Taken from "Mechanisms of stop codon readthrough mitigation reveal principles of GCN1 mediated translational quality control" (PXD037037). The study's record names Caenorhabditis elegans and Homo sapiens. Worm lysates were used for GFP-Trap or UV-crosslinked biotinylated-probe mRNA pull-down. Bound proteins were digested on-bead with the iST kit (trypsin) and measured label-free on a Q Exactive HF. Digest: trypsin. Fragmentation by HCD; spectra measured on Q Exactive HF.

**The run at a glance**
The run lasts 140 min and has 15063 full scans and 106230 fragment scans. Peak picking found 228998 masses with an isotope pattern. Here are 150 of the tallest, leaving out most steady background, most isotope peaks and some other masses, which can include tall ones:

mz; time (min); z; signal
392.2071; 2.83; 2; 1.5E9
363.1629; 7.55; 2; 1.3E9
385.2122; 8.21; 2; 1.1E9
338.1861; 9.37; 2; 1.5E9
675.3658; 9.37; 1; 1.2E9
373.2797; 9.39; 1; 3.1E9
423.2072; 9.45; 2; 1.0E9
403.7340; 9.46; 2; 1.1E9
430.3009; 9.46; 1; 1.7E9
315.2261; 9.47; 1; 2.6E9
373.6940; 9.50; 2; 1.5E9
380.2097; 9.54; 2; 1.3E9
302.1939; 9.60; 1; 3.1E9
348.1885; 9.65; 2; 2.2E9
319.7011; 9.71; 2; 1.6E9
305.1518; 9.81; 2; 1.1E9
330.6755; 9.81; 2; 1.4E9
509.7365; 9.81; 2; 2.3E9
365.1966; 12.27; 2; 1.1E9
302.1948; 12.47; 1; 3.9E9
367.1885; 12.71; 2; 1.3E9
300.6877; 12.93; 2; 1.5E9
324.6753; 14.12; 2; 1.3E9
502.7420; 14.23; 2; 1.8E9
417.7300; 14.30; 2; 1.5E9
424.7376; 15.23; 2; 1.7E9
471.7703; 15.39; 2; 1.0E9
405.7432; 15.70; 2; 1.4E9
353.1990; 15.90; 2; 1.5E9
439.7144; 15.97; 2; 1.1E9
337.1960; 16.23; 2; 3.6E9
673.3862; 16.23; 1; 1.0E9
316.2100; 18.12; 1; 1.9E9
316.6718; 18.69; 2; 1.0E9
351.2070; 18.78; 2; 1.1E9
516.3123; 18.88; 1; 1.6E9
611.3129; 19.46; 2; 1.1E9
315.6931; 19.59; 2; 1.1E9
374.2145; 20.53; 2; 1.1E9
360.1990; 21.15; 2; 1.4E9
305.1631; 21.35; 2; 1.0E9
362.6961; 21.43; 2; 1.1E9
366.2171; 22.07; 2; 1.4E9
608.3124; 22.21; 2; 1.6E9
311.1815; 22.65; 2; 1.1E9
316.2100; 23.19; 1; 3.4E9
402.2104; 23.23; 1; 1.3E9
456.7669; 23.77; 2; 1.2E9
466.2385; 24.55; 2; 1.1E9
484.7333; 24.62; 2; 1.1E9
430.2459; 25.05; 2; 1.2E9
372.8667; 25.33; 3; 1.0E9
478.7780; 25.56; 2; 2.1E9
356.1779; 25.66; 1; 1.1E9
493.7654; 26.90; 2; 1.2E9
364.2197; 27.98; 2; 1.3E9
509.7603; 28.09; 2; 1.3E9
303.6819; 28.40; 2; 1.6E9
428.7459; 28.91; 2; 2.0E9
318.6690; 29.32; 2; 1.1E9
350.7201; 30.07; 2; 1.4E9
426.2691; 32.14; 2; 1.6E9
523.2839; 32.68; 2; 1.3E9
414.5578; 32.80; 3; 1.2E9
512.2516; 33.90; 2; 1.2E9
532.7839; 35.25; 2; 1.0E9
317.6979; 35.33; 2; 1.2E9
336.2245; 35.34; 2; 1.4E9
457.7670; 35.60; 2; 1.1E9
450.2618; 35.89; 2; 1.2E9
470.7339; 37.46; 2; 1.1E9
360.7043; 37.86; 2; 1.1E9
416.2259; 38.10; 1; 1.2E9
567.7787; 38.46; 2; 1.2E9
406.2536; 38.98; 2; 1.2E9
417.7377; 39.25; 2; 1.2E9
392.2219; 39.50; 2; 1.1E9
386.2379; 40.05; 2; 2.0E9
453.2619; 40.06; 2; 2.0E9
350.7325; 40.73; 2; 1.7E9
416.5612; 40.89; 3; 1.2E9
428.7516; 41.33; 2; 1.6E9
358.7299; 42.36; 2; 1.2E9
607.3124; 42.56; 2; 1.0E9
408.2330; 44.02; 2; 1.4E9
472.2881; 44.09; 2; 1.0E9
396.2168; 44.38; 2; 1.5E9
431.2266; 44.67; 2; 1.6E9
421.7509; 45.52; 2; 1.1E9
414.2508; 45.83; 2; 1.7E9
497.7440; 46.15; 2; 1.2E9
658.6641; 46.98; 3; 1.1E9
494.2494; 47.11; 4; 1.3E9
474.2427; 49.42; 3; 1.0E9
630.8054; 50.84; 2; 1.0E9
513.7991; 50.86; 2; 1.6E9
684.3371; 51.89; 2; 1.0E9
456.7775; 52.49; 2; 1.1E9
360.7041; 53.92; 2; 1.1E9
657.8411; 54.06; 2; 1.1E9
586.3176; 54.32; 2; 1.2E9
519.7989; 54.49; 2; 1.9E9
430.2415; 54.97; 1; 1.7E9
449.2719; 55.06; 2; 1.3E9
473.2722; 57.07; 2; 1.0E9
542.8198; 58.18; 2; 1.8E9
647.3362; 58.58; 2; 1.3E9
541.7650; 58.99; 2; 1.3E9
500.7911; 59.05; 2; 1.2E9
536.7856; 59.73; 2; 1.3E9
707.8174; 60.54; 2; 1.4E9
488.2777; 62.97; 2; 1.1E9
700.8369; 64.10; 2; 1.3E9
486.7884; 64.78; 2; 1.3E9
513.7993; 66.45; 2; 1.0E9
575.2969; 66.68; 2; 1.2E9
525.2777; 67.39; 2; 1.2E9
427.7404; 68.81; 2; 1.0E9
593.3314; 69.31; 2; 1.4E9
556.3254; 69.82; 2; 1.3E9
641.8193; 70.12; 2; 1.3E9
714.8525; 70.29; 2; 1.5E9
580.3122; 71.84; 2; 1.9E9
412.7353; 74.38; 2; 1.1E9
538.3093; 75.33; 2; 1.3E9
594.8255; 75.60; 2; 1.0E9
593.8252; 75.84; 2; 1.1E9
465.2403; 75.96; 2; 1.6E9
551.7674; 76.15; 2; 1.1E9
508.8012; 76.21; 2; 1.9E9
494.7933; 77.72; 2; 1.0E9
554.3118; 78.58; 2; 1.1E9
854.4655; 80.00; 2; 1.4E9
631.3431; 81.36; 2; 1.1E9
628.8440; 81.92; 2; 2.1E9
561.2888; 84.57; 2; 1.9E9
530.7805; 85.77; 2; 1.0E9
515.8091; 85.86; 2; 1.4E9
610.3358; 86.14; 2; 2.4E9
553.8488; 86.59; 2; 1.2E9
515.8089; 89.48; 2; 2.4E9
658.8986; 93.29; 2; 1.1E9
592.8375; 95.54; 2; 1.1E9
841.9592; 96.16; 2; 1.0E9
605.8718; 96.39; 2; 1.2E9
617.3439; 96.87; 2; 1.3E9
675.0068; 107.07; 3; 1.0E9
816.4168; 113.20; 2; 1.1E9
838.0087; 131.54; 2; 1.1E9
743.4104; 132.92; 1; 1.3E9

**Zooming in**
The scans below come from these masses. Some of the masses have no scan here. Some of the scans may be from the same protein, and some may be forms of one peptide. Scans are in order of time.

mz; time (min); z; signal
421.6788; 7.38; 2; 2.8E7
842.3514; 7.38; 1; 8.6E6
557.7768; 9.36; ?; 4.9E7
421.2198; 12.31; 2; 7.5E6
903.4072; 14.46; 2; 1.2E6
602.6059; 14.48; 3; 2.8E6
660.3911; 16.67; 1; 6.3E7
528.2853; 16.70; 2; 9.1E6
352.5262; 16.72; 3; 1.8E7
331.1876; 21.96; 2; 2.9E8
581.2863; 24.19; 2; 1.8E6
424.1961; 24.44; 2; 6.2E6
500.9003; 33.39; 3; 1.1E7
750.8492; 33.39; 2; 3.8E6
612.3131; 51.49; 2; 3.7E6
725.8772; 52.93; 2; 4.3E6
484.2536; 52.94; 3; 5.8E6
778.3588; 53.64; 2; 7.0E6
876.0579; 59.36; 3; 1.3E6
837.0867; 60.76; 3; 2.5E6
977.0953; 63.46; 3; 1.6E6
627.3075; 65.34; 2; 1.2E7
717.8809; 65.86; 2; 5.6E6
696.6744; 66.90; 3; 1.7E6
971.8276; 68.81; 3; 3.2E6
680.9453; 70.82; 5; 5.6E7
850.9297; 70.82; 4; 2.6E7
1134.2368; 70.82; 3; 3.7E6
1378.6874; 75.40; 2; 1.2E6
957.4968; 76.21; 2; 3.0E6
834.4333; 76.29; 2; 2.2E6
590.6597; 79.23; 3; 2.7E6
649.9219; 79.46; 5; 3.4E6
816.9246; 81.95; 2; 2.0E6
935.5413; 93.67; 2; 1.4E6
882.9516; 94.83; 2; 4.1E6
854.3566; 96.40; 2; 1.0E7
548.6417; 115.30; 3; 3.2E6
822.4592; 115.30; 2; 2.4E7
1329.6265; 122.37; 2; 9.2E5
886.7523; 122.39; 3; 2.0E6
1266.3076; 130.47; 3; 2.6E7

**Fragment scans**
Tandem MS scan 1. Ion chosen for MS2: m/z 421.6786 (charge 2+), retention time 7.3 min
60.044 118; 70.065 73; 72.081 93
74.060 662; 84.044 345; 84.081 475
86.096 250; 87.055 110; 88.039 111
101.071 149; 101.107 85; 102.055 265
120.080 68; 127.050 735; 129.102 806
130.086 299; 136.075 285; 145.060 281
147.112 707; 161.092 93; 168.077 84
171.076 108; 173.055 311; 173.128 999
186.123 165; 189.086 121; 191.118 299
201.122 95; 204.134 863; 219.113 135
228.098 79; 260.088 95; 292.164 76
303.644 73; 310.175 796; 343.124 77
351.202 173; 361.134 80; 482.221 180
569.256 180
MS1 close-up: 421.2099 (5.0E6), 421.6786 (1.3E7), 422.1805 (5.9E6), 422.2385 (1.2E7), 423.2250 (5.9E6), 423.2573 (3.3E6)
Best match: GDTSGDYK
Est. probability: 99%
Protein: Annexin A5 (ANXA5, P08758, Homo sapiens)
Peak annotations:
129.102 y1-H2O
310.175 y2
147.112 y1
74.060 T immonium
84.081 K-NH3 immonium
173.055 b2
130.086 y1-NH3
136.075 Y immonium
145.060 a2
482.221 y4
569.256 y5
60.044 S immonium
88.039 D immonium
260.088 internal-SGD
101.107 K immonium
361.134 b4
343.124 b4-H2O
292.164 y2-H2O

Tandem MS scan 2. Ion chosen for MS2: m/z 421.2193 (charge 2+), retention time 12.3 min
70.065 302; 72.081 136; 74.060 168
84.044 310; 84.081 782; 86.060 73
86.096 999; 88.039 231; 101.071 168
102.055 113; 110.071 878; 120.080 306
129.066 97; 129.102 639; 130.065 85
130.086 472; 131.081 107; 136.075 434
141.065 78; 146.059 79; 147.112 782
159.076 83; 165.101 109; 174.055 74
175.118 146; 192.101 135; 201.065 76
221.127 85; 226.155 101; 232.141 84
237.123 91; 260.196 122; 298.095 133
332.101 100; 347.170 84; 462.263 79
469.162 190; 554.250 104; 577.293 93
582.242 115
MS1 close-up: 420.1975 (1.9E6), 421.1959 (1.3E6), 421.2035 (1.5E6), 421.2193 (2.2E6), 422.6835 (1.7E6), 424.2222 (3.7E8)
Best match: HC[Carbamidomethyl]NGILK
Est. probability: 95%
Protein: Bromodomain-containing protein 2 (BRD2, P25440, Homo sapiens)
Peak annotations:
86.096 L/I immonium
110.071 H immonium
84.081 K-NH3 immonium
147.112 y1
129.102 y1-H2O
130.086 y1-NH3
469.162 b4
298.095 b2
260.196 y2
582.242 b5
554.250 a5
332.101 internal-C[Carbamidomethyl]NG

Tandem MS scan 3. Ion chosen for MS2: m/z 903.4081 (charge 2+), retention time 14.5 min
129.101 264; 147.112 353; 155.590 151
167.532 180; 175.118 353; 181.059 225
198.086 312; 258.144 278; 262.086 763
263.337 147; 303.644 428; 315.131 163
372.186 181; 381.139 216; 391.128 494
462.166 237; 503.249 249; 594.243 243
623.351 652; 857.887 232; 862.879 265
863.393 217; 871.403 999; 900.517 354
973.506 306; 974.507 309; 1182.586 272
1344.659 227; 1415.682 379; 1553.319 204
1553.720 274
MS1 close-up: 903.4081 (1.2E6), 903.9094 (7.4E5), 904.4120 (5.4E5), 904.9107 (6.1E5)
Best match: M[Oxidation]NEAAEEDRQLNNQK
Est. probability: 90%
Protein: Protein IWS1 homolog (IWS1, Q96ST2, Homo sapiens)
Peak annotations:
871.403 prec-CH4SO++
262.086 b2
391.128 b3
1415.682 y12
900.517 y7
147.112 y1
198.086 b2-CH4SO
258.144 y2-NH3
129.101 y1-H2O
503.249 y4
462.166 b4
1344.659 y11
372.186 y3-NH3
315.131 internal-NEA

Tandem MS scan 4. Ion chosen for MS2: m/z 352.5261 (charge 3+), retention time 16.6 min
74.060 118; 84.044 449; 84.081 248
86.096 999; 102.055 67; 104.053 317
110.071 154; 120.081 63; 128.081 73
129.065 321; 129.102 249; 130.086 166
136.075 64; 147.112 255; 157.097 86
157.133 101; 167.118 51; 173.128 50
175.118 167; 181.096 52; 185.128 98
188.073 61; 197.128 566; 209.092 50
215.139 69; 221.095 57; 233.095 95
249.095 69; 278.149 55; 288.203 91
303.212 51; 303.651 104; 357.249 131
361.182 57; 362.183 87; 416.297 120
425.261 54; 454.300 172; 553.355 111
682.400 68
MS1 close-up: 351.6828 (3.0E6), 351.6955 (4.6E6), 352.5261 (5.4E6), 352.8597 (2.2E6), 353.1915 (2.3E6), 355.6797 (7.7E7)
Best match: EIMEHIRK
Est. probability: 99%
Protein: Small ribosomal subunit protein mS25 (MRPS25, P82663, Homo sapiens)
Peak annotations:
86.096 L/I immonium
84.044 E-H2O immonium
104.053 M immonium
147.112 y1
129.102 y1-H2O
84.081 K-NH3 immonium
130.086 y1-NH3
110.071 H immonium
416.297 y3
74.060 y1++
553.355 y4
215.139 a2
682.400 y5
102.055 a1
303.212 y2

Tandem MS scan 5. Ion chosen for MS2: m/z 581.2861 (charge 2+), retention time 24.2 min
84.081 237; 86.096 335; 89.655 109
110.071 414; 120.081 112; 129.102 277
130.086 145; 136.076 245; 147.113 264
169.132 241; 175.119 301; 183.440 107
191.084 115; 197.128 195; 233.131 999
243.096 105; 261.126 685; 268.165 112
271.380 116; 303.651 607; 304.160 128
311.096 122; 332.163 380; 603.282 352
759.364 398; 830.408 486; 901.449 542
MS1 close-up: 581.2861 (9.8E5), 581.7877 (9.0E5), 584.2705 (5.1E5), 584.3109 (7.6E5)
Best match: M[Oxidation]LAAGVGGQGER
Est. probability: 99%
Protein: Isoform 2 of Histone deacetylase complex subunit SAP18 (SAP18, O00422-2, Homo sapiens)
Peak annotations:
233.131 a2
261.126 b2
901.449 y10
830.408 y9
332.163 b3
603.282 y6
86.096 L/I immonium
175.119 y1
197.128 b2-CH4SO
304.160 y2
268.165 b3-CH4SO

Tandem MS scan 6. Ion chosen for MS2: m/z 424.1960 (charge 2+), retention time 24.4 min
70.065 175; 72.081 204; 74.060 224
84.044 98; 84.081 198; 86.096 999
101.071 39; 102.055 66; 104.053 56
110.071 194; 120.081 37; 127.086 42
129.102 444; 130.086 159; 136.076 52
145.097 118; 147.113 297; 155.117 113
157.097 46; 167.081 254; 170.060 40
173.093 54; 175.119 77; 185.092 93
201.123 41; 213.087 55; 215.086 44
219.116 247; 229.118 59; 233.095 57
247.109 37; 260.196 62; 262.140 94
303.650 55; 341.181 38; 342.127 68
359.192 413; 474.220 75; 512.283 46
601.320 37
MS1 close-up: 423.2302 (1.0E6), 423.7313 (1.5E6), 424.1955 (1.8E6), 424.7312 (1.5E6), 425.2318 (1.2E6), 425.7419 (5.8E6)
Best match: EMIDPDK
Est. probability: 95%
Protein: Zinc finger protein 346 (ZNF346, Q9UL40, Homo sapiens)
Peak annotations:
86.096 L/I immonium
129.102 y1-H2O
359.192 y3
147.113 y1
84.081 K-NH3 immonium
70.065 P immonium
130.086 y1-NH3
84.044 E-H2O immonium
262.140 y2
185.092 internal-DP-CO
474.220 y4
102.055 a1
229.118 internal-ID
233.095 a2
104.053 M immonium
213.087 internal-DP
201.123 internal-ID-CO
341.181 y3-H2O

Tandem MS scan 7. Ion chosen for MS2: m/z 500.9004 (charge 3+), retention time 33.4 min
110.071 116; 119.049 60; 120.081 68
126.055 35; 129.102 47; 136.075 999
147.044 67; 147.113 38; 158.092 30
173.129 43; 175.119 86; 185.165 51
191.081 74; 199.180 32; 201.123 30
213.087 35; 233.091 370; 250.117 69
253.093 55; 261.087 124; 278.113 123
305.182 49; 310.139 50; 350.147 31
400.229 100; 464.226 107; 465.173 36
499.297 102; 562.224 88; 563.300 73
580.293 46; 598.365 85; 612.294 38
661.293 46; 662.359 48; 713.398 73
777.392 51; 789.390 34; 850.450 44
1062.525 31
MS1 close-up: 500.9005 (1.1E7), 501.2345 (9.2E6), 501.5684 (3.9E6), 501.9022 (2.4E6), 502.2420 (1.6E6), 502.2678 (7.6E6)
Best match: YNPPDHDVVAM[Oxidation]AR
Est. probability: 99%
Protein: Bromodomain-containing protein 2 (BRD2, P25440, Homo sapiens)
Peak annotations:
136.075 Y immonium
261.087 b2-NH3
278.113 b2
110.071 H immonium
464.226 y4
499.297 y5-CH4SO
400.229 y4-CH4SO
562.224 internal-PPDHD
175.119 y1
598.365 y6-CH4SO
563.300 y5
250.117 a2
253.093 internal-DH
777.392 y7
310.139 internal-PPD
662.359 y6
661.293 internal-PPDHDV
580.293 y11-CH4SO++
850.450 y8-CH4SO
612.294 y11++
465.173 internal-PDHD
213.087 internal-PD
350.147 internal-PDH
1062.525 y10-CH4SO
158.092 y1-NH3

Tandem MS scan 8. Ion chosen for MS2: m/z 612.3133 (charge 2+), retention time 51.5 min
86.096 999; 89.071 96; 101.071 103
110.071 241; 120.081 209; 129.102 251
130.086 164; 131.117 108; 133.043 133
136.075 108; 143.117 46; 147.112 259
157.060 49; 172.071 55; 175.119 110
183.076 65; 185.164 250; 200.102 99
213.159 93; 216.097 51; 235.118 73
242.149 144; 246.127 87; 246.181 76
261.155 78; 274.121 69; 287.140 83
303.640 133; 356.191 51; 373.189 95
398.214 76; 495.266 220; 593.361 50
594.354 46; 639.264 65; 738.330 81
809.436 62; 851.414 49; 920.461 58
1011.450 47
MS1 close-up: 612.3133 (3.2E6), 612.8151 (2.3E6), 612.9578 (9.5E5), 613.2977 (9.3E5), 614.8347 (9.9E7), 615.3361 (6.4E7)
Best match: [Acetyl]-MLQNVTPHNK
Est. probability: 99%
Protein: Bromodomain-containing protein 2 (BRD2, P25440, Homo sapiens)
Peak annotations:
86.096 L/I immonium
147.112 y1
129.102 y1-H2O
110.071 H immonium
495.266 y4
130.086 y1-NH3
242.149 internal-LQ
101.071 Q immonium
287.140 b2
261.155 y2
398.214 y3
235.118 internal-PH
920.461 y8-NH3
356.191 internal-LQN

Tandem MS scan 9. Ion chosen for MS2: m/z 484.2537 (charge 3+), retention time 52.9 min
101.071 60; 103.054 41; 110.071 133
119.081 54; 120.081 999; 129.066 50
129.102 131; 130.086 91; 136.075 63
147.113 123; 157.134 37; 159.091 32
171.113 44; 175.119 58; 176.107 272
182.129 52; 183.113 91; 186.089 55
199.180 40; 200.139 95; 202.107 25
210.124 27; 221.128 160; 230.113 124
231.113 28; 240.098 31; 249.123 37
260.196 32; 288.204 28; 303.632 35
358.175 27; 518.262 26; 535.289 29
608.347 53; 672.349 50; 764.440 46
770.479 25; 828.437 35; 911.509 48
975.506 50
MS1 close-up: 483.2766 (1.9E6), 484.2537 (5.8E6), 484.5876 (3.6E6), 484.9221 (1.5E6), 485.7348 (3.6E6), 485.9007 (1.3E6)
Best match: FTQVFGVHQM[Oxidation]LK
Est. probability: 99%
Protein: Transmembrane protein 186 (TMEM186, Q96B77, Homo sapiens)
Peak annotations:
120.081 F immonium
221.128 a2
110.071 H immonium
129.102 y1-H2O
230.113 internal-TQ
147.113 y1
130.086 y1-NH3
101.071 Q immonium
608.347 y5-CH4SO
975.506 y8
672.349 y5
911.509 y8-CH4SO
764.440 y7-CH4SO
249.123 b2
828.437 y7
260.196 y2
535.289 y4
231.113 b2-H2O
518.262 y4-NH3

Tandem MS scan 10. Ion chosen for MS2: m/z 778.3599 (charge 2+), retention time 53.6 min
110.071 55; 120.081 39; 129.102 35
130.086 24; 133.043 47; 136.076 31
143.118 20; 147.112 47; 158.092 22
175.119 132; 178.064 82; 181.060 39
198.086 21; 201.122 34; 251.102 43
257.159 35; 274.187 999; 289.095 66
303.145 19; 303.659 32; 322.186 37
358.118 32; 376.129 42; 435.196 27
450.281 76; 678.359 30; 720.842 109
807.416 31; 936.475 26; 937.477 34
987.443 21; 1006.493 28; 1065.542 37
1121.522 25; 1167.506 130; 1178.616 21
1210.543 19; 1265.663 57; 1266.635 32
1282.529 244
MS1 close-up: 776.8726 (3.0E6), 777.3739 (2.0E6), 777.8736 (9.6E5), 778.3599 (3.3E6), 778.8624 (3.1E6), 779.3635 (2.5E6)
Best match: DYRDAQEFAADVR
Est. probability: 99%
Protein: Bromodomain-containing protein 2 (BRD2, P25440, Homo sapiens)
Peak annotations:
274.187 y2
1282.529 b11
175.119 y1
1167.506 b10
720.842 y12++
251.102 a2
120.081 F immonium
257.159 y2-NH3
136.076 Y immonium
678.359 y6
1006.493 y9
435.196 b3
1121.522 y10
158.092 y1-NH3

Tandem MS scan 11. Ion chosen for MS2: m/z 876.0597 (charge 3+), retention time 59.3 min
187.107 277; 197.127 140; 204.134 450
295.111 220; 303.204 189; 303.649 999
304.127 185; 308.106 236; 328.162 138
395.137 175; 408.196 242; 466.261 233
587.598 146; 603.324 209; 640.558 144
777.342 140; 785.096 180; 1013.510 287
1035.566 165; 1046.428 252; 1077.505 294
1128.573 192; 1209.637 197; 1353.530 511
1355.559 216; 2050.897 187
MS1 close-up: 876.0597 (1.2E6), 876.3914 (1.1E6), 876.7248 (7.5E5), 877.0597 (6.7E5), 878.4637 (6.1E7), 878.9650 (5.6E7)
Best match: FC[Carbamidomethyl]SLC[Carbamidomethyl]HATFNDPVM[Oxidation]AQQHYVGK
Est. probability: 90%
Protein: Zinc finger protein 346 (ZNF346, Q9UL40, Homo sapiens)
Peak annotations:
1353.530 b11
204.134 y2
1077.505 y9
1013.510 y9-CH4SO
187.107 y2-NH3
308.106 b2
466.261 y4
603.324 y5
1209.637 y11-CH4SO
303.204 y3
395.137 b3
328.162 internal-AQQ

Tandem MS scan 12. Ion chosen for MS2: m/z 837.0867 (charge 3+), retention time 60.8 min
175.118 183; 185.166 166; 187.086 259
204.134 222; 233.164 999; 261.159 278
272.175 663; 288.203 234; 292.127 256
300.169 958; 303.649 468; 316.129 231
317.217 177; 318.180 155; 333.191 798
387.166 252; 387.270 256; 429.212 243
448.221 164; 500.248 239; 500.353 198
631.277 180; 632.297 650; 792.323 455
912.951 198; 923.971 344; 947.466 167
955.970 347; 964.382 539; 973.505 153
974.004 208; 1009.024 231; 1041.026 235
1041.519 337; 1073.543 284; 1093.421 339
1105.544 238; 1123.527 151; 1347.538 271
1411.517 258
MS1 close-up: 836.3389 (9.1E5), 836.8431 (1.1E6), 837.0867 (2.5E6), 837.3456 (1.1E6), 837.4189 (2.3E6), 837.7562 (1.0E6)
Best match: LWEAVSGAQPVGREEVEHM[Oxidation]IQK
Est. probability: 60%
Other possibilities: anything else - 40%
Protein: Zinc finger protein 346 (ZNF346, Q9UL40, Homo sapiens), if the peptide is right
Peak annotations:
300.169 b2
272.175 a2
955.970 y17++
923.971 y17-CH4SO++
1041.519 y19++ isotope
1073.543 y20-CH4SO++
387.166 internal-WEA
429.212 b3
500.248 b4
1105.544 y20++
1041.026 y19++
1009.024 y19-CH4SO++

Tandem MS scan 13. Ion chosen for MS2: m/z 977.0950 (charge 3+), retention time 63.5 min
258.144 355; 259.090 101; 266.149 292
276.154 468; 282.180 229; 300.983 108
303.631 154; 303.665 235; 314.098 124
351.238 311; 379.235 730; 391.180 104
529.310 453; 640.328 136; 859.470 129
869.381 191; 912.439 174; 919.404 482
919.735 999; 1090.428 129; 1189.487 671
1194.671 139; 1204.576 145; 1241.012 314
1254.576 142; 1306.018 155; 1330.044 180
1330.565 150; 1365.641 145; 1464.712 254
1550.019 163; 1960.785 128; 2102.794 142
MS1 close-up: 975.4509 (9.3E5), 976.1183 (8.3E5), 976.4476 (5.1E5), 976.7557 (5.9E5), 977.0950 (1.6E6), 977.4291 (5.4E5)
Best match: TAPPALPTGYDSEEEEESRPMSYDEK selected as M+1
Est. probability: 60%
Other possibilities: anything else - 40%
Protein: Bromodomain-containing protein 2 (BRD2, P25440, Homo sapiens), if the peptide is right
Peak annotations:
379.235 internal-PPAL
1189.487 y20++
276.154 y2
258.144 y2-H2O
266.149 internal-APP
282.180 internal-PAL
869.381 y7
1090.428 y18++
391.180 y3

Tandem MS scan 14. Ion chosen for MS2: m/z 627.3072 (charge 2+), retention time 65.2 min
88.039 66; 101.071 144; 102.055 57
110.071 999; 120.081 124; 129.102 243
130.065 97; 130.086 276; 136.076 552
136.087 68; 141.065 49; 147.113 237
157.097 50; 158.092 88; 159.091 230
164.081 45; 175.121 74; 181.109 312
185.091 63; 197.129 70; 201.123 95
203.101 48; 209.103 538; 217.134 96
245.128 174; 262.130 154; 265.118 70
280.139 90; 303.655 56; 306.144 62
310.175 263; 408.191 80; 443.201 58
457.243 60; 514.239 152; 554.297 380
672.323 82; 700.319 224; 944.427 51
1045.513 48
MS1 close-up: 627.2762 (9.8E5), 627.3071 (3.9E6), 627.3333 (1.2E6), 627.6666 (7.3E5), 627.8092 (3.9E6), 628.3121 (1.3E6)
Best match: HAAYAWPFYK
Est. probability: 99%
Protein: Bromodomain-containing protein 2 (BRD2, P25440, Homo sapiens) (or a close relative)
Peak annotations:
110.071 H immonium
136.076 Y immonium
209.103 b2
554.297 y4
181.109 a2
130.086 y1-NH3
310.175 y2
129.102 y1-H2O
147.113 y1
159.091 W immonium
700.319 b6
245.128 internal-PF
262.130 b3-H2O
514.239 b5
120.081 F immonium
217.134 internal-PF-CO
280.139 b3
672.323 a6
408.191 internal-PFY
306.144 internal-AAY
457.243 y3
443.201 b4
944.427 b8
1045.513 y8

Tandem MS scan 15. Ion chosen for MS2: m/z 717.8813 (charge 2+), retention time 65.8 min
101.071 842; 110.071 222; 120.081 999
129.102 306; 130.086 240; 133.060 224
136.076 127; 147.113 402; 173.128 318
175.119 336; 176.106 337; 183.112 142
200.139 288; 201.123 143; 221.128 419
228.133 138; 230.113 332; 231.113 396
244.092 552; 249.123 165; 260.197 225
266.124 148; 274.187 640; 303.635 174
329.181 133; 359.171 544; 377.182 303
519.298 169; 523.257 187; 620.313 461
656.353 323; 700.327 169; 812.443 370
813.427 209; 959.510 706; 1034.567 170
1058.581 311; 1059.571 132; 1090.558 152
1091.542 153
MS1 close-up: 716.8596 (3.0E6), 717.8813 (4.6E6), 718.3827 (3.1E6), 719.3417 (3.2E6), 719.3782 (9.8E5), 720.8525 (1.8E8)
Compared with scan 9, this peptide measures about 15.99 Da lighter. Shared peaks include scan 9's b2, y1 and y2. Moved by the same mass: that scan's y4 to 519.298, y5 to 656.353, y7 to 812.443, y8 to 959.510.
Best match: FTQVFGVHQMLK
Est. probability: 99%
Protein: Transmembrane protein 186 (TMEM186, Q96B77, Homo sapiens)
Peak annotations:
120.081 F immonium
101.071 Q immonium
959.510 y8
359.171 b3-H2O
221.128 a2
147.113 y1
231.113 b2-H2O
812.443 y7
230.113 internal-TQ
656.353 y5
1058.581 y9
129.102 y1-H2O
377.182 b3
200.139 internal-QV-CO
130.086 y1-NH3
260.197 y2
110.071 H immonium
519.298 y4
249.123 b2
266.124 internal-HQ
228.133 internal-QV
329.181 internal-TQV

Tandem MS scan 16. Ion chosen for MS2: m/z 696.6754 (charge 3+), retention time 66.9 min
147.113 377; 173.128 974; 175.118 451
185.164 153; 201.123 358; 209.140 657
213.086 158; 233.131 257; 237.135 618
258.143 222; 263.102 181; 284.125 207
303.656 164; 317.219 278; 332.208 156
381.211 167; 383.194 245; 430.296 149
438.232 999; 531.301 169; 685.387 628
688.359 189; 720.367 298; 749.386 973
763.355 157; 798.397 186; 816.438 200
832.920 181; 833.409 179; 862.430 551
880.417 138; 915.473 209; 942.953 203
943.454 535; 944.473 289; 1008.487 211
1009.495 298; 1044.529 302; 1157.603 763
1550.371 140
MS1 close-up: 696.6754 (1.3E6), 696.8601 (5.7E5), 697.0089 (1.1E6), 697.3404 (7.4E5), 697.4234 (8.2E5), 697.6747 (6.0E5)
Best match: YSTKPDAVFAGAMPTM[Oxidation]ASVK
Est. probability: 90%
Protein: Protein C-mannosyl-transferase DPY19L1 (DPY19L1, Q2PZI1, Homo sapiens)
Peak annotations:
749.386 y7
685.387 y7-CH4SO
862.430 b8
147.113 y1
1009.495 b9
1008.487 y10
763.355 b7
880.417 y8

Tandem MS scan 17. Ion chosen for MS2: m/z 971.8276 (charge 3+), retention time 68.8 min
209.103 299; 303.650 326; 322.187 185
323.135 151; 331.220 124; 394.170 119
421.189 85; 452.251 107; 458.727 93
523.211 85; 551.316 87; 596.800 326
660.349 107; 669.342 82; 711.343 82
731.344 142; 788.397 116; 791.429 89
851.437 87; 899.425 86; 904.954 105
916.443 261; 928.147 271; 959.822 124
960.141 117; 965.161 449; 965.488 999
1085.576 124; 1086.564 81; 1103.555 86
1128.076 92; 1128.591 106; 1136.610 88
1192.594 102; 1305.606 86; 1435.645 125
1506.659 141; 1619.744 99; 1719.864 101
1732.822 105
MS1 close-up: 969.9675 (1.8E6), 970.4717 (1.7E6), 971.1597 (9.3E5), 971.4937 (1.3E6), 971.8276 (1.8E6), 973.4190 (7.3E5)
Best match: EPNAEVPRPIPHIGPDYIPTEEERR selected as M+2
Est. probability: 90%
Protein: OCIA domain-containing protein 1 (OCIAD1, Q9NX40, Homo sapiens)
Peak annotations:
965.488 prec-NH3+++
965.161 prec-H2O+++
596.800 y9++
928.147 y24+++
916.443 y7
323.135 b3-H2O
731.344 y12++
331.220 y2
1085.576 b10-H2O
394.170 b4-H2O
660.349 b12-H2O++
904.954 y15++
1192.594 y9
1719.864 b16
458.727 y7++
1128.076 y19-NH3++
1136.610 y19++
851.437 b16-H2O++
899.425 y7-NH3
523.211 b5-H2O
669.342 b12++
1086.564 b10-NH3

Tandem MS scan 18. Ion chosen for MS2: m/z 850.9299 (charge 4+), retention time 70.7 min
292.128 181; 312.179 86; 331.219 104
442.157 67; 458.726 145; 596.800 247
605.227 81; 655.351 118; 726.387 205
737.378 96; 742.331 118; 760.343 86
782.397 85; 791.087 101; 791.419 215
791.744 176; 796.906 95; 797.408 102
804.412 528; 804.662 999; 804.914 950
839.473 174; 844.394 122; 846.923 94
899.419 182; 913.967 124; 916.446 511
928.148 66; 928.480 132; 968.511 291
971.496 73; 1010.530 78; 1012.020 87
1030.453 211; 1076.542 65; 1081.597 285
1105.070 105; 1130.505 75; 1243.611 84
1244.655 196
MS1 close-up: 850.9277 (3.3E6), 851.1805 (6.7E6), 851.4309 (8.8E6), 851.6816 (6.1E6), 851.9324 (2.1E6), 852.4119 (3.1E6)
Best match: ADFREPNAEVPRPIPHIGPDYIPTEEERR
Est. probability: 90%
Protein: OCIA domain-containing protein 1 (OCIAD1, Q9NX40, Homo sapiens)
Peak annotations:
804.662 y27++++ isotope
804.914 y27++++ 2nd isotope
804.412 y27++++
916.446 y7
596.800 y9++
791.419 y20+++ isotope
1030.453 b9
899.419 y7-NH3
458.726 y7++
928.480 y24+++ isotope
913.967 b16++
742.331 internal-PTEEER
331.219 y2
797.408 b14++ isotope
791.087 y20+++
796.906 b14++
928.148 y24+++

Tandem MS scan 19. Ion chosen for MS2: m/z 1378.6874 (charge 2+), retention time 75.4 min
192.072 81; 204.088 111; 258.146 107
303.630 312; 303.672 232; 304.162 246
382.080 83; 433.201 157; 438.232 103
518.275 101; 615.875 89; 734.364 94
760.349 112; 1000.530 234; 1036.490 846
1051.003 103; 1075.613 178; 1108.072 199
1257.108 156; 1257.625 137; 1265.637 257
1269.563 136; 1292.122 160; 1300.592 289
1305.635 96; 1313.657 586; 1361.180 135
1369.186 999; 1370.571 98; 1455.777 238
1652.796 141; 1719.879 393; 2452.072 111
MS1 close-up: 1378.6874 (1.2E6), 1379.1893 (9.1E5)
Best match: EPNAEVPRPIPHIGPDYIPTEEER selected as M+1
Est. probability: 90%
Protein: OCIA domain-containing protein 1 (OCIAD1, Q9NX40, Homo sapiens)
Peak annotations:
1369.186 prec-H2O++
1036.490 y8
1313.657 y23++
1719.879 b16
304.162 y2
1108.072 y19++
433.201 y3
1652.796 y14
760.349 y6

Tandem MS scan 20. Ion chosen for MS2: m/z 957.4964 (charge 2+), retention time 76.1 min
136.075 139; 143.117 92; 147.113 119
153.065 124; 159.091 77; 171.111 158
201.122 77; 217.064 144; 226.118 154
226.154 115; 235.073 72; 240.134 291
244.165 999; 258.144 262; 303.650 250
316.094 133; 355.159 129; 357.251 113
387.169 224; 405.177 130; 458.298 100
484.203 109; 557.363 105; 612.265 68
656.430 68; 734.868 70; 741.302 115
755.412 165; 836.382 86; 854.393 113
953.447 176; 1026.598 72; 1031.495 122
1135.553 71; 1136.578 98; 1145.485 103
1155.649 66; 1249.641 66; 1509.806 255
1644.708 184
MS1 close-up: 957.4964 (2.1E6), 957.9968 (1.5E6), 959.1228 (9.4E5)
Best match: VASM[Oxidation]PQEEQELVVTIPK
Est. probability: 99%
Protein: Bromodomain-containing protein 2 (BRD2, P25440, Homo sapiens)
Peak annotations:
244.165 y2
240.134 b3-H2O
258.144 b3
1509.806 y13
387.169 b4-H2O
755.412 y13++
171.111 b2
226.118 internal-PQ
217.064 internal-SM[Oxidation]-H2O
405.177 b4
355.159 internal-PQE
147.113 y1
741.302 internal-PQEEQE
226.154 y2-H2O
357.251 y3
484.203 internal-PQEE
557.363 y5
1145.485 b10
458.298 y4
143.117 a2
201.122 internal-VT
235.073 internal-SM[Oxidation]
656.430 y6
1155.649 y10

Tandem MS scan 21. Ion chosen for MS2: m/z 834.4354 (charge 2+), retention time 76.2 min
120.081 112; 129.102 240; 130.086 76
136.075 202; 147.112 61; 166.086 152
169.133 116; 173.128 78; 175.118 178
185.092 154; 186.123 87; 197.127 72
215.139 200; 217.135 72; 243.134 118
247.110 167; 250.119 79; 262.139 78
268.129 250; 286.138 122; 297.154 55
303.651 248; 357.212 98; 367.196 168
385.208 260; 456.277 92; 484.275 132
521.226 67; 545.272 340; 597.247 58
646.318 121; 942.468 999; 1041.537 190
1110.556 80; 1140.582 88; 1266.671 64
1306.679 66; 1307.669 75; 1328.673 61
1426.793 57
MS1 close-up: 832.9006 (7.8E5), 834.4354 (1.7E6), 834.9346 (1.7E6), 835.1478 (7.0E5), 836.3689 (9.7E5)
Best match: IEPSTVVPAQTPWDK
Est. probability: 99%
Protein: Presequence protease, mitochondrial (PITRM1, Q5JRX3, Homo sapiens)
Peak annotations:
942.468 y8
545.272 y4
385.208 internal-PSTV
268.129 internal-PST-H2O
129.102 y1-H2O
215.139 a2
1041.537 y9
484.275 internal-PSTVV
286.138 internal-PST
646.318 y5
243.134 b2
262.139 y2
130.086 y1-NH3
1328.673 y12
147.112 y1
297.154 internal-PAQ

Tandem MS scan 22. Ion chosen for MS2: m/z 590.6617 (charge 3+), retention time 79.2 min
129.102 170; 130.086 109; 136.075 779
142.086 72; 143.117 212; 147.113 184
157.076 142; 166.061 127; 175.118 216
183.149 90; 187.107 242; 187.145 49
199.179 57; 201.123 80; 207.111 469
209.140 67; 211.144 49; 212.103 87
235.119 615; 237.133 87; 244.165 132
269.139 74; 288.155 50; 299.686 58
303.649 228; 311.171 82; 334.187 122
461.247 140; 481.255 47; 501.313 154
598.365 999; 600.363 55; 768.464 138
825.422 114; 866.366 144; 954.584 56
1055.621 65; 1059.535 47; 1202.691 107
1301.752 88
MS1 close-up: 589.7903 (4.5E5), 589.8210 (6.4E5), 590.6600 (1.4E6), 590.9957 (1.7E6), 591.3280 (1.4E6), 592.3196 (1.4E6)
Best match: AYPHVFTK[Carboxymethyl]GIPNVLR
Est. probability: 75%
Other possibilities: anything else - 25%
Protein: Cytochrome b-c1 complex subunit 8 (UQCRQ, O14949, Homo sapiens), if the peptide is right
Peak annotations:
598.365 y5
136.075 Y immonium
235.119 internal-PH
207.111 a2
175.118 y1
501.313 y4
768.464 y7
334.187 internal-PHV
1202.691 y10
183.149 internal-IP-CO
1301.752 y11
212.103 internal-PN
237.133 internal-HV
311.171 internal-PNV
209.140 internal-HV-CO
1055.621 y9
299.686 y5++
954.584 y8
288.155 internal-TK[Carboxymethyl]
211.144 internal-IP
1059.535 b9
481.255 internal-PHVF

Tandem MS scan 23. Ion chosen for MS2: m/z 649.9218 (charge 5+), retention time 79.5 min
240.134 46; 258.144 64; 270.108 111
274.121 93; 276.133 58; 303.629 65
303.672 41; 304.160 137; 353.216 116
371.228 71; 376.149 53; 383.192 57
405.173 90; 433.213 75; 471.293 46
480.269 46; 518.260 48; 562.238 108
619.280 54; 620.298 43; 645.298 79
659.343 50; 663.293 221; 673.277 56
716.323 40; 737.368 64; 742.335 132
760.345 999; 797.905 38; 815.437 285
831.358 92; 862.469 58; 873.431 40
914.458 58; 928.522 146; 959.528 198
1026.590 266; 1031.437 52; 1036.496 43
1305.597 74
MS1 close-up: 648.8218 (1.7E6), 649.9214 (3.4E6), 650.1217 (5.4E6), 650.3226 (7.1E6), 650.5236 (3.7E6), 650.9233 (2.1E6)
Best match: ADFREPN[Deamidated]AEVPRPIPHIGPDYIPTEEER
Est. probability: 85%
Other possibilities: anything else - 15%
Protein: OCIA domain-containing protein 1 (OCIAD1, Q9NX40, Homo sapiens)
Peak annotations:
760.345 y6
663.293 y5
304.160 y2
742.335 y6-H2O
270.108 internal-GPD
562.238 y4
831.358 b7
1305.597 y11
737.368 b20+++
914.458 b16++
383.192 internal-IGPD
619.280 b5
376.149 internal-PDY
1031.437 b9
1036.496 y8
873.431 y7
716.323 b6

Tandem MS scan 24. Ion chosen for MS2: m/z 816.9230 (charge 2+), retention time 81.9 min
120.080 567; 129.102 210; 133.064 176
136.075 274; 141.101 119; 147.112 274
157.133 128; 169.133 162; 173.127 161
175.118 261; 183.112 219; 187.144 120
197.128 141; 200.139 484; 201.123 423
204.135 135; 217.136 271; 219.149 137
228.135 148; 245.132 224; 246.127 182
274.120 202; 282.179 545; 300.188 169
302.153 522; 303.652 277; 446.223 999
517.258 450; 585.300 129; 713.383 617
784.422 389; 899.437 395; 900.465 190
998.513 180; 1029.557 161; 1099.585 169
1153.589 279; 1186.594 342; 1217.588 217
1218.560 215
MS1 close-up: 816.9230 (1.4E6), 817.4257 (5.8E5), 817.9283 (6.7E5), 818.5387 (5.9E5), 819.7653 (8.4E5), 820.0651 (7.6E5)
Best match: LSVFSTVDAPVAPSDK
Est. probability: 99%
Protein: Presequence protease, mitochondrial (PITRM1, Q5JRX3, Homo sapiens)
Peak annotations:
446.223 y4
713.383 y7
120.080 F immonium
282.179 b3-H2O
517.258 y5
201.123 b2
899.437 y9
784.422 y8
1186.594 y12
147.112 y1
183.112 b2-H2O
129.102 y1-H2O
998.513 y10
300.188 b3
169.133 internal-PV-CO
173.127 a2
197.128 internal-PV

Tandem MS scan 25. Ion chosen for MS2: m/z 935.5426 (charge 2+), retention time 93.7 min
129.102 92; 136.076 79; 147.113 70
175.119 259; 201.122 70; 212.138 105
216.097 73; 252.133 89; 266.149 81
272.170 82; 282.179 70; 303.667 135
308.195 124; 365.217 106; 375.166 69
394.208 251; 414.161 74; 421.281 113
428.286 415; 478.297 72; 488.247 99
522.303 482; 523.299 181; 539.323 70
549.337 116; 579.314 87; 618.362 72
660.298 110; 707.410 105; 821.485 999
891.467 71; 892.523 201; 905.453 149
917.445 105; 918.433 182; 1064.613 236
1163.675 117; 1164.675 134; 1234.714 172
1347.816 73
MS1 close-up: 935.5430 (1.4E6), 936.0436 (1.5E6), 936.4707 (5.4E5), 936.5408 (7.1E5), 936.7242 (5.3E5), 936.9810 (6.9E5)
Best match: SAGPPLLAVTAAPPAQPLAK
Est. probability: 90%
Protein: Bromodomain-containing protein 2 (BRD2, P25440, Homo sapiens)
Peak annotations:
821.485 y8
428.286 y4
394.208 internal-PPAQ
1064.613 y11
892.523 y9
1234.714 y13
1164.675 y12 isotope
308.195 internal-PPL
1163.675 y12
421.281 internal-PPLL
365.217 internal-GPPL
707.410 b8
129.102 y1-H2O
252.133 internal-GPP
266.149 internal-APP
216.097 b3
618.362 b7-H2O
147.113 y1
201.122 y2-NH3
282.179 internal-PLA
539.323 y5-NH3

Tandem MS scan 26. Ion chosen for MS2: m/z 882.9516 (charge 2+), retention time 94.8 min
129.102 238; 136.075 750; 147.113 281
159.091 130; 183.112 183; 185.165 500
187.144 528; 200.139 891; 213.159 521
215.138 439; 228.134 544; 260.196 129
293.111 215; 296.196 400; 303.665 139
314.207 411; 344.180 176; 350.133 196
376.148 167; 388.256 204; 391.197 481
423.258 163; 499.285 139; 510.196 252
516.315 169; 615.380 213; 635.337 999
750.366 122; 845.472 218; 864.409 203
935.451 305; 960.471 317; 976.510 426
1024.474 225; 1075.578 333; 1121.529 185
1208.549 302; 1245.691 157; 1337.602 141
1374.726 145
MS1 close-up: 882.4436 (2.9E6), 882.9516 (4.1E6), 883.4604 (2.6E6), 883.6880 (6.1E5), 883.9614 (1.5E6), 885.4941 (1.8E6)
Best match: NLYEGLVMTEVQIQK
Est. probability: 90%
Protein: GrpE protein homolog 1, mitochondrial (GRPEL1, Q9HAV7, Homo sapiens)
Peak annotations:
200.139 a2
136.075 Y immonium
228.134 b2
391.197 b3
976.510 y8
1075.578 y9
147.113 y1
129.102 y1-H2O
845.472 y7
615.380 y5
388.256 y3
350.133 internal-YEG
516.315 y4
1245.691 y11
1374.726 y12
499.285 y4-NH3
Further peaks fit a co-eluting peptide: LVTLESWANDPDYLK (2+, m/z 882.45): b2 213.159, y2 260.196, b3 314.207, y3 423.258, y5 635.337, y6 750.366, y7 864.409, y8 935.451, y9 1121.529, y10 1208.549, y11 1337.602

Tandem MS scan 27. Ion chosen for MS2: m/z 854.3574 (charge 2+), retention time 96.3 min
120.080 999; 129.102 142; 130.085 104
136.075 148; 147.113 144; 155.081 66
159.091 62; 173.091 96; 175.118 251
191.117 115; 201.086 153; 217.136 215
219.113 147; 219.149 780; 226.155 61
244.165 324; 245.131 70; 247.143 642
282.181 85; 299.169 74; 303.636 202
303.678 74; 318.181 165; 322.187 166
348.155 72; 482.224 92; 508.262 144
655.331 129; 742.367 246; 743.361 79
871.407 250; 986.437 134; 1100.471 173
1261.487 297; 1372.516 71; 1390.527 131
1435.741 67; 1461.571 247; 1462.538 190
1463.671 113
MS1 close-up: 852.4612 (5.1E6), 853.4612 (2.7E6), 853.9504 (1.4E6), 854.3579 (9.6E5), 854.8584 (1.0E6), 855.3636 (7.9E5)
Best match: VFAEC[Carbamidomethyl]N[Deamidated]DESFWFR
Est. probability: 98%
Protein: OCIA domain-containing protein 1 (OCIAD1, Q9NX40, Homo sapiens)
Peak annotations:
120.080 F immonium
219.149 a2
247.143 b2
1261.487 y9
175.118 y1
871.407 y6
1461.571 y11
742.367 y5
322.187 y2
318.181 b3
201.086 internal-AE
219.113 internal-FA
508.262 y3
986.437 y7
1390.527 y10
655.331 y4
191.117 internal-FA-CO
173.091 internal-AE-CO
348.155 internal-FAE
1372.516 y10-H2O
159.091 W immonium

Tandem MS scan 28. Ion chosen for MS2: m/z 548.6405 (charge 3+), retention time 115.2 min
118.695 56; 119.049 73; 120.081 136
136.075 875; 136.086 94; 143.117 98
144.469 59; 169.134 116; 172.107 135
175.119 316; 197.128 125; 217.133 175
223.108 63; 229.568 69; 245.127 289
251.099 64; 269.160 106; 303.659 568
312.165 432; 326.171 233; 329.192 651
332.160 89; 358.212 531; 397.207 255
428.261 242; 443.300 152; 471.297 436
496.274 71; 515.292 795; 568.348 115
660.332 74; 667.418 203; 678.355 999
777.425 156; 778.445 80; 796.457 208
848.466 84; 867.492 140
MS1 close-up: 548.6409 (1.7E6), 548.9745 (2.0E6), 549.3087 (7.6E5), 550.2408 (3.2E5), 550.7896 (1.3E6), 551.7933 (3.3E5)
Best match: PFLLPVEAVYSVPGR
Est. probability: 99%
Protein: Elongation factor Tu, mitochondrial (TUFM, P49411, Homo sapiens)
Peak annotations:
678.355 y6
136.075 Y immonium
515.292 y5
329.192 y3
358.212 b3
471.297 b4
312.165 y3-NH3
175.119 y1
245.127 b2
397.207 internal-PVEA
428.261 y4
326.171 internal-PVE
796.457 b7
667.418 b6
217.133 a2
777.425 y7
443.300 a4
867.492 b8
120.081 F immonium
197.128 internal-PV
169.134 internal-PV-CO
568.348 b5
848.466 y8
778.445 b7-H2O
496.274 internal-PVEAV

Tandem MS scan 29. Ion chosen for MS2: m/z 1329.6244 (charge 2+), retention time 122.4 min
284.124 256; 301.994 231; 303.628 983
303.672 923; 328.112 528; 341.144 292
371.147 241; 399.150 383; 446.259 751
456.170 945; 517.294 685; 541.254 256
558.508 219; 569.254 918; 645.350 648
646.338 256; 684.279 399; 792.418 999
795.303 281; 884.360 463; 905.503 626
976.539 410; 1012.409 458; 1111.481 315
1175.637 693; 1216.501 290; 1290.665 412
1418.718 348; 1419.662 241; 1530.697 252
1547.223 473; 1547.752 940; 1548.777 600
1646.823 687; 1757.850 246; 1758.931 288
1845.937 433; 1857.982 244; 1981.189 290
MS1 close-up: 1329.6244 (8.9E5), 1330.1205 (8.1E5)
Best match: DPDAGIDEAQVEQDAQALFQAGELK
Est. probability: 99%
Protein: Annexin A5 (ANXA5, P08758, Homo sapiens)
Peak annotations:
792.418 y7
456.170 b5
1547.752 y14
569.254 b6
446.259 y4
1175.637 y11
1646.823 y15
517.294 y5
645.350 y6
905.503 y8
328.112 b3
884.360 b9
1012.409 b10
1845.937 y17
1290.665 y12
976.539 y9
684.279 b7
399.150 b4
1418.718 y13
1111.481 b11
341.144 internal-PDAG
795.303 b8-H2O
284.124 internal-PDA
541.254 a6
1757.850 y16-NH3

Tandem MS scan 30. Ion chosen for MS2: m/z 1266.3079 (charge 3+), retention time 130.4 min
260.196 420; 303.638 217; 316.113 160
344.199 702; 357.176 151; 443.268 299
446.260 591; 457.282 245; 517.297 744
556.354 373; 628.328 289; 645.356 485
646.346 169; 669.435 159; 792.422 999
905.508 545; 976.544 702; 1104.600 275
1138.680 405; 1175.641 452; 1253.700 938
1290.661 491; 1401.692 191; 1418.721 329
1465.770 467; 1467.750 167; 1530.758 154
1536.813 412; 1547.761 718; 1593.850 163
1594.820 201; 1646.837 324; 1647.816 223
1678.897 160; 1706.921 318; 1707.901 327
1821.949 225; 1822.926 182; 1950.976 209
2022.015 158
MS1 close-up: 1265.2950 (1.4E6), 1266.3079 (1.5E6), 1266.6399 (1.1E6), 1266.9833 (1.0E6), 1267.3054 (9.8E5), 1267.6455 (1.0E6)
Best match: MLVVLLQANRDPDAGIDEAQVEQDAQALFQAGELK selected as M+1
Est. probability: 90%
Protein: Annexin A5 (ANXA5, P08758, Homo sapiens)
Peak annotations:
792.422 y7
1253.700 b11
517.297 y5
1547.761 y14
344.199 b3
976.544 y9
446.260 y4
905.508 y8
1290.661 y12
645.356 y6
1465.770 b13
1175.641 y11
260.196 y2
1536.813 b14
1138.680 b10
556.354 b5
1418.721 y13
1646.837 y15
1706.921 b16
443.268 b4
628.328 y6-NH3
1104.600 y10
1821.949 b17
1950.976 b18
1401.692 y13-NH3
1593.850 b15
316.113 internal-DEA
669.435 b6
2022.015 b19
357.176 internal-QVE

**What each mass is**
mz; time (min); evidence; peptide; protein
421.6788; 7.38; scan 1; GDTSGDYK; ANXA5
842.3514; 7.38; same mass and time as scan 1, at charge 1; GDTSGDYK; ANXA5
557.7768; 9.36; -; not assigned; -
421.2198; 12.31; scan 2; HC[Carbamidomethyl]NGILK; BRD2
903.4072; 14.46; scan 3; M[Oxidation]NEAAEEDRQLNNQK; IWS1
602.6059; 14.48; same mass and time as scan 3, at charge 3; M[Oxidation]NEAAEEDRQLNNQK; IWS1
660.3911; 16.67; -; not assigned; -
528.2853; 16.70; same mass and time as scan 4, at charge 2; EIMEHIRK; MRPS25
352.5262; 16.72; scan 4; EIMEHIRK; MRPS25
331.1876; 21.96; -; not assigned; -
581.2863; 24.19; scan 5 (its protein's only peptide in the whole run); M[Oxidation]LAAGVGGQGER; SAP18 (rests on one peptide)
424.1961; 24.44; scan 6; EMIDPDK; ZNF346
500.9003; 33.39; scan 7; YNPPDHDVVAM[Oxidation]AR; BRD2
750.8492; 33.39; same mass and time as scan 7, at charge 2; YNPPDHDVVAM[Oxidation]AR; BRD2
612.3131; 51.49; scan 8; [Acetyl]-MLQNVTPHNK; BRD2
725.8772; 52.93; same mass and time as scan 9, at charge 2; FTQVFGVHQM[Oxidation]LK; TMEM186
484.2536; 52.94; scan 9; FTQVFGVHQM[Oxidation]LK; TMEM186
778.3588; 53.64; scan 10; DYRDAQEFAADVR; BRD2
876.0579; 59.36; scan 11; FC[Carbamidomethyl]SLC[Carbamidomethyl]HATFNDPVM[Oxidation]AQQHYVGK; ZNF346
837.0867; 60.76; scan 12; LWEAVSGAQPVGREEVEHM[Oxidation]IQK (uncertain); ZNF346, if the peptide is right
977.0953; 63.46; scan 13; TAPPALPTGYDSEEEEESRPMSYDEK selected as M+1 (uncertain); BRD2, if the peptide is right
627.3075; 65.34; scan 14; HAAYAWPFYK; BRD2 (or a close relative)
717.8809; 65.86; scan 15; FTQVFGVHQMLK; TMEM186
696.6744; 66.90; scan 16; YSTKPDAVFAGAMPTM[Oxidation]ASVK; DPY19L1
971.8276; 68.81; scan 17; EPNAEVPRPIPHIGPDYIPTEEERR selected as M+2; OCIAD1
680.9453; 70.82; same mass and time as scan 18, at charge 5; ADFREPNAEVPRPIPHIGPDYIPTEEERR; OCIAD1
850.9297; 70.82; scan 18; ADFREPNAEVPRPIPHIGPDYIPTEEERR; OCIAD1
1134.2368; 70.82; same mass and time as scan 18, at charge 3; ADFREPNAEVPRPIPHIGPDYIPTEEERR; OCIAD1
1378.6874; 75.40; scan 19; EPNAEVPRPIPHIGPDYIPTEEER selected as M+1; OCIAD1
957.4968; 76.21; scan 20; VASM[Oxidation]PQEEQELVVTIPK; BRD2
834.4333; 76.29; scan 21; IEPSTVVPAQTPWDK; PITRM1
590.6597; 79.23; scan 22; AYPHVFTK[Carboxymethyl]GIPNVLR (uncertain); UQCRQ, if the peptide is right
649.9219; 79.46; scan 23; ADFREPN[Deamidated]AEVPRPIPHIGPDYIPTEEER; OCIAD1
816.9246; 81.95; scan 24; LSVFSTVDAPVAPSDK; PITRM1
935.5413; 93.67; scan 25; SAGPPLLAVTAAPPAQPLAK; BRD2
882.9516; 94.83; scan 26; NLYEGLVMTEVQIQK; GRPEL1
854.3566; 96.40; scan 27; VFAEC[Carbamidomethyl]N[Deamidated]DESFWFR; OCIAD1
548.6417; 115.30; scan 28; PFLLPVEAVYSVPGR; TUFM
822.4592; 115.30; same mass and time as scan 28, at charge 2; PFLLPVEAVYSVPGR; TUFM
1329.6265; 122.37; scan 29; DPDAGIDEAQVEQDAQALFQAGELK; ANXA5
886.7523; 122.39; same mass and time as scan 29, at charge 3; DPDAGIDEAQVEQDAQALFQAGELK; ANXA5
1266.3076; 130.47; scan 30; MLVVLLQANRDPDAGIDEAQVEQDAQALFQAGELK selected as M+1; ANXA5

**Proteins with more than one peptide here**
- Scans 1, 29 and 30: 3 peptides of Annexin A5 (ANXA5, P08758, Homo sapiens). These scans cover residues 152-186 and 302-309 of its 320 residues.
- Scans 2, 7, 8, 10, 14, 20 and 25: 7 peptides of Bromodomain-containing protein 2 (BRD2, P25440, Homo sapiens). These scans cover residues 1-10, 177-193, 256-275, 352-358, 365-374, 407-419 and 428-440 of its 801 residues. 1 of the peptides could also come from a close relative. Scan 13 may belong here too.
- Scans 6 and 11: 2 peptides of Zinc finger protein 346 (ZNF346, Q9UL40, Homo sapiens). These scans cover residues 179-207 of its 294 residues. Scan 12 may belong here too.
- Scans 17, 18, 19, 23 and 27: 5 peptides of OCIA domain-containing protein 1 (OCIAD1, Q9NX40, Homo sapiens). These scans cover residues 5-46 of its 245 residues.
- Scans 21 and 24: 2 peptides of Presequence protease, mitochondrial (PITRM1, Q5JRX3, Homo sapiens). These scans cover residues 291-305 and 957-972 of its 1037 residues.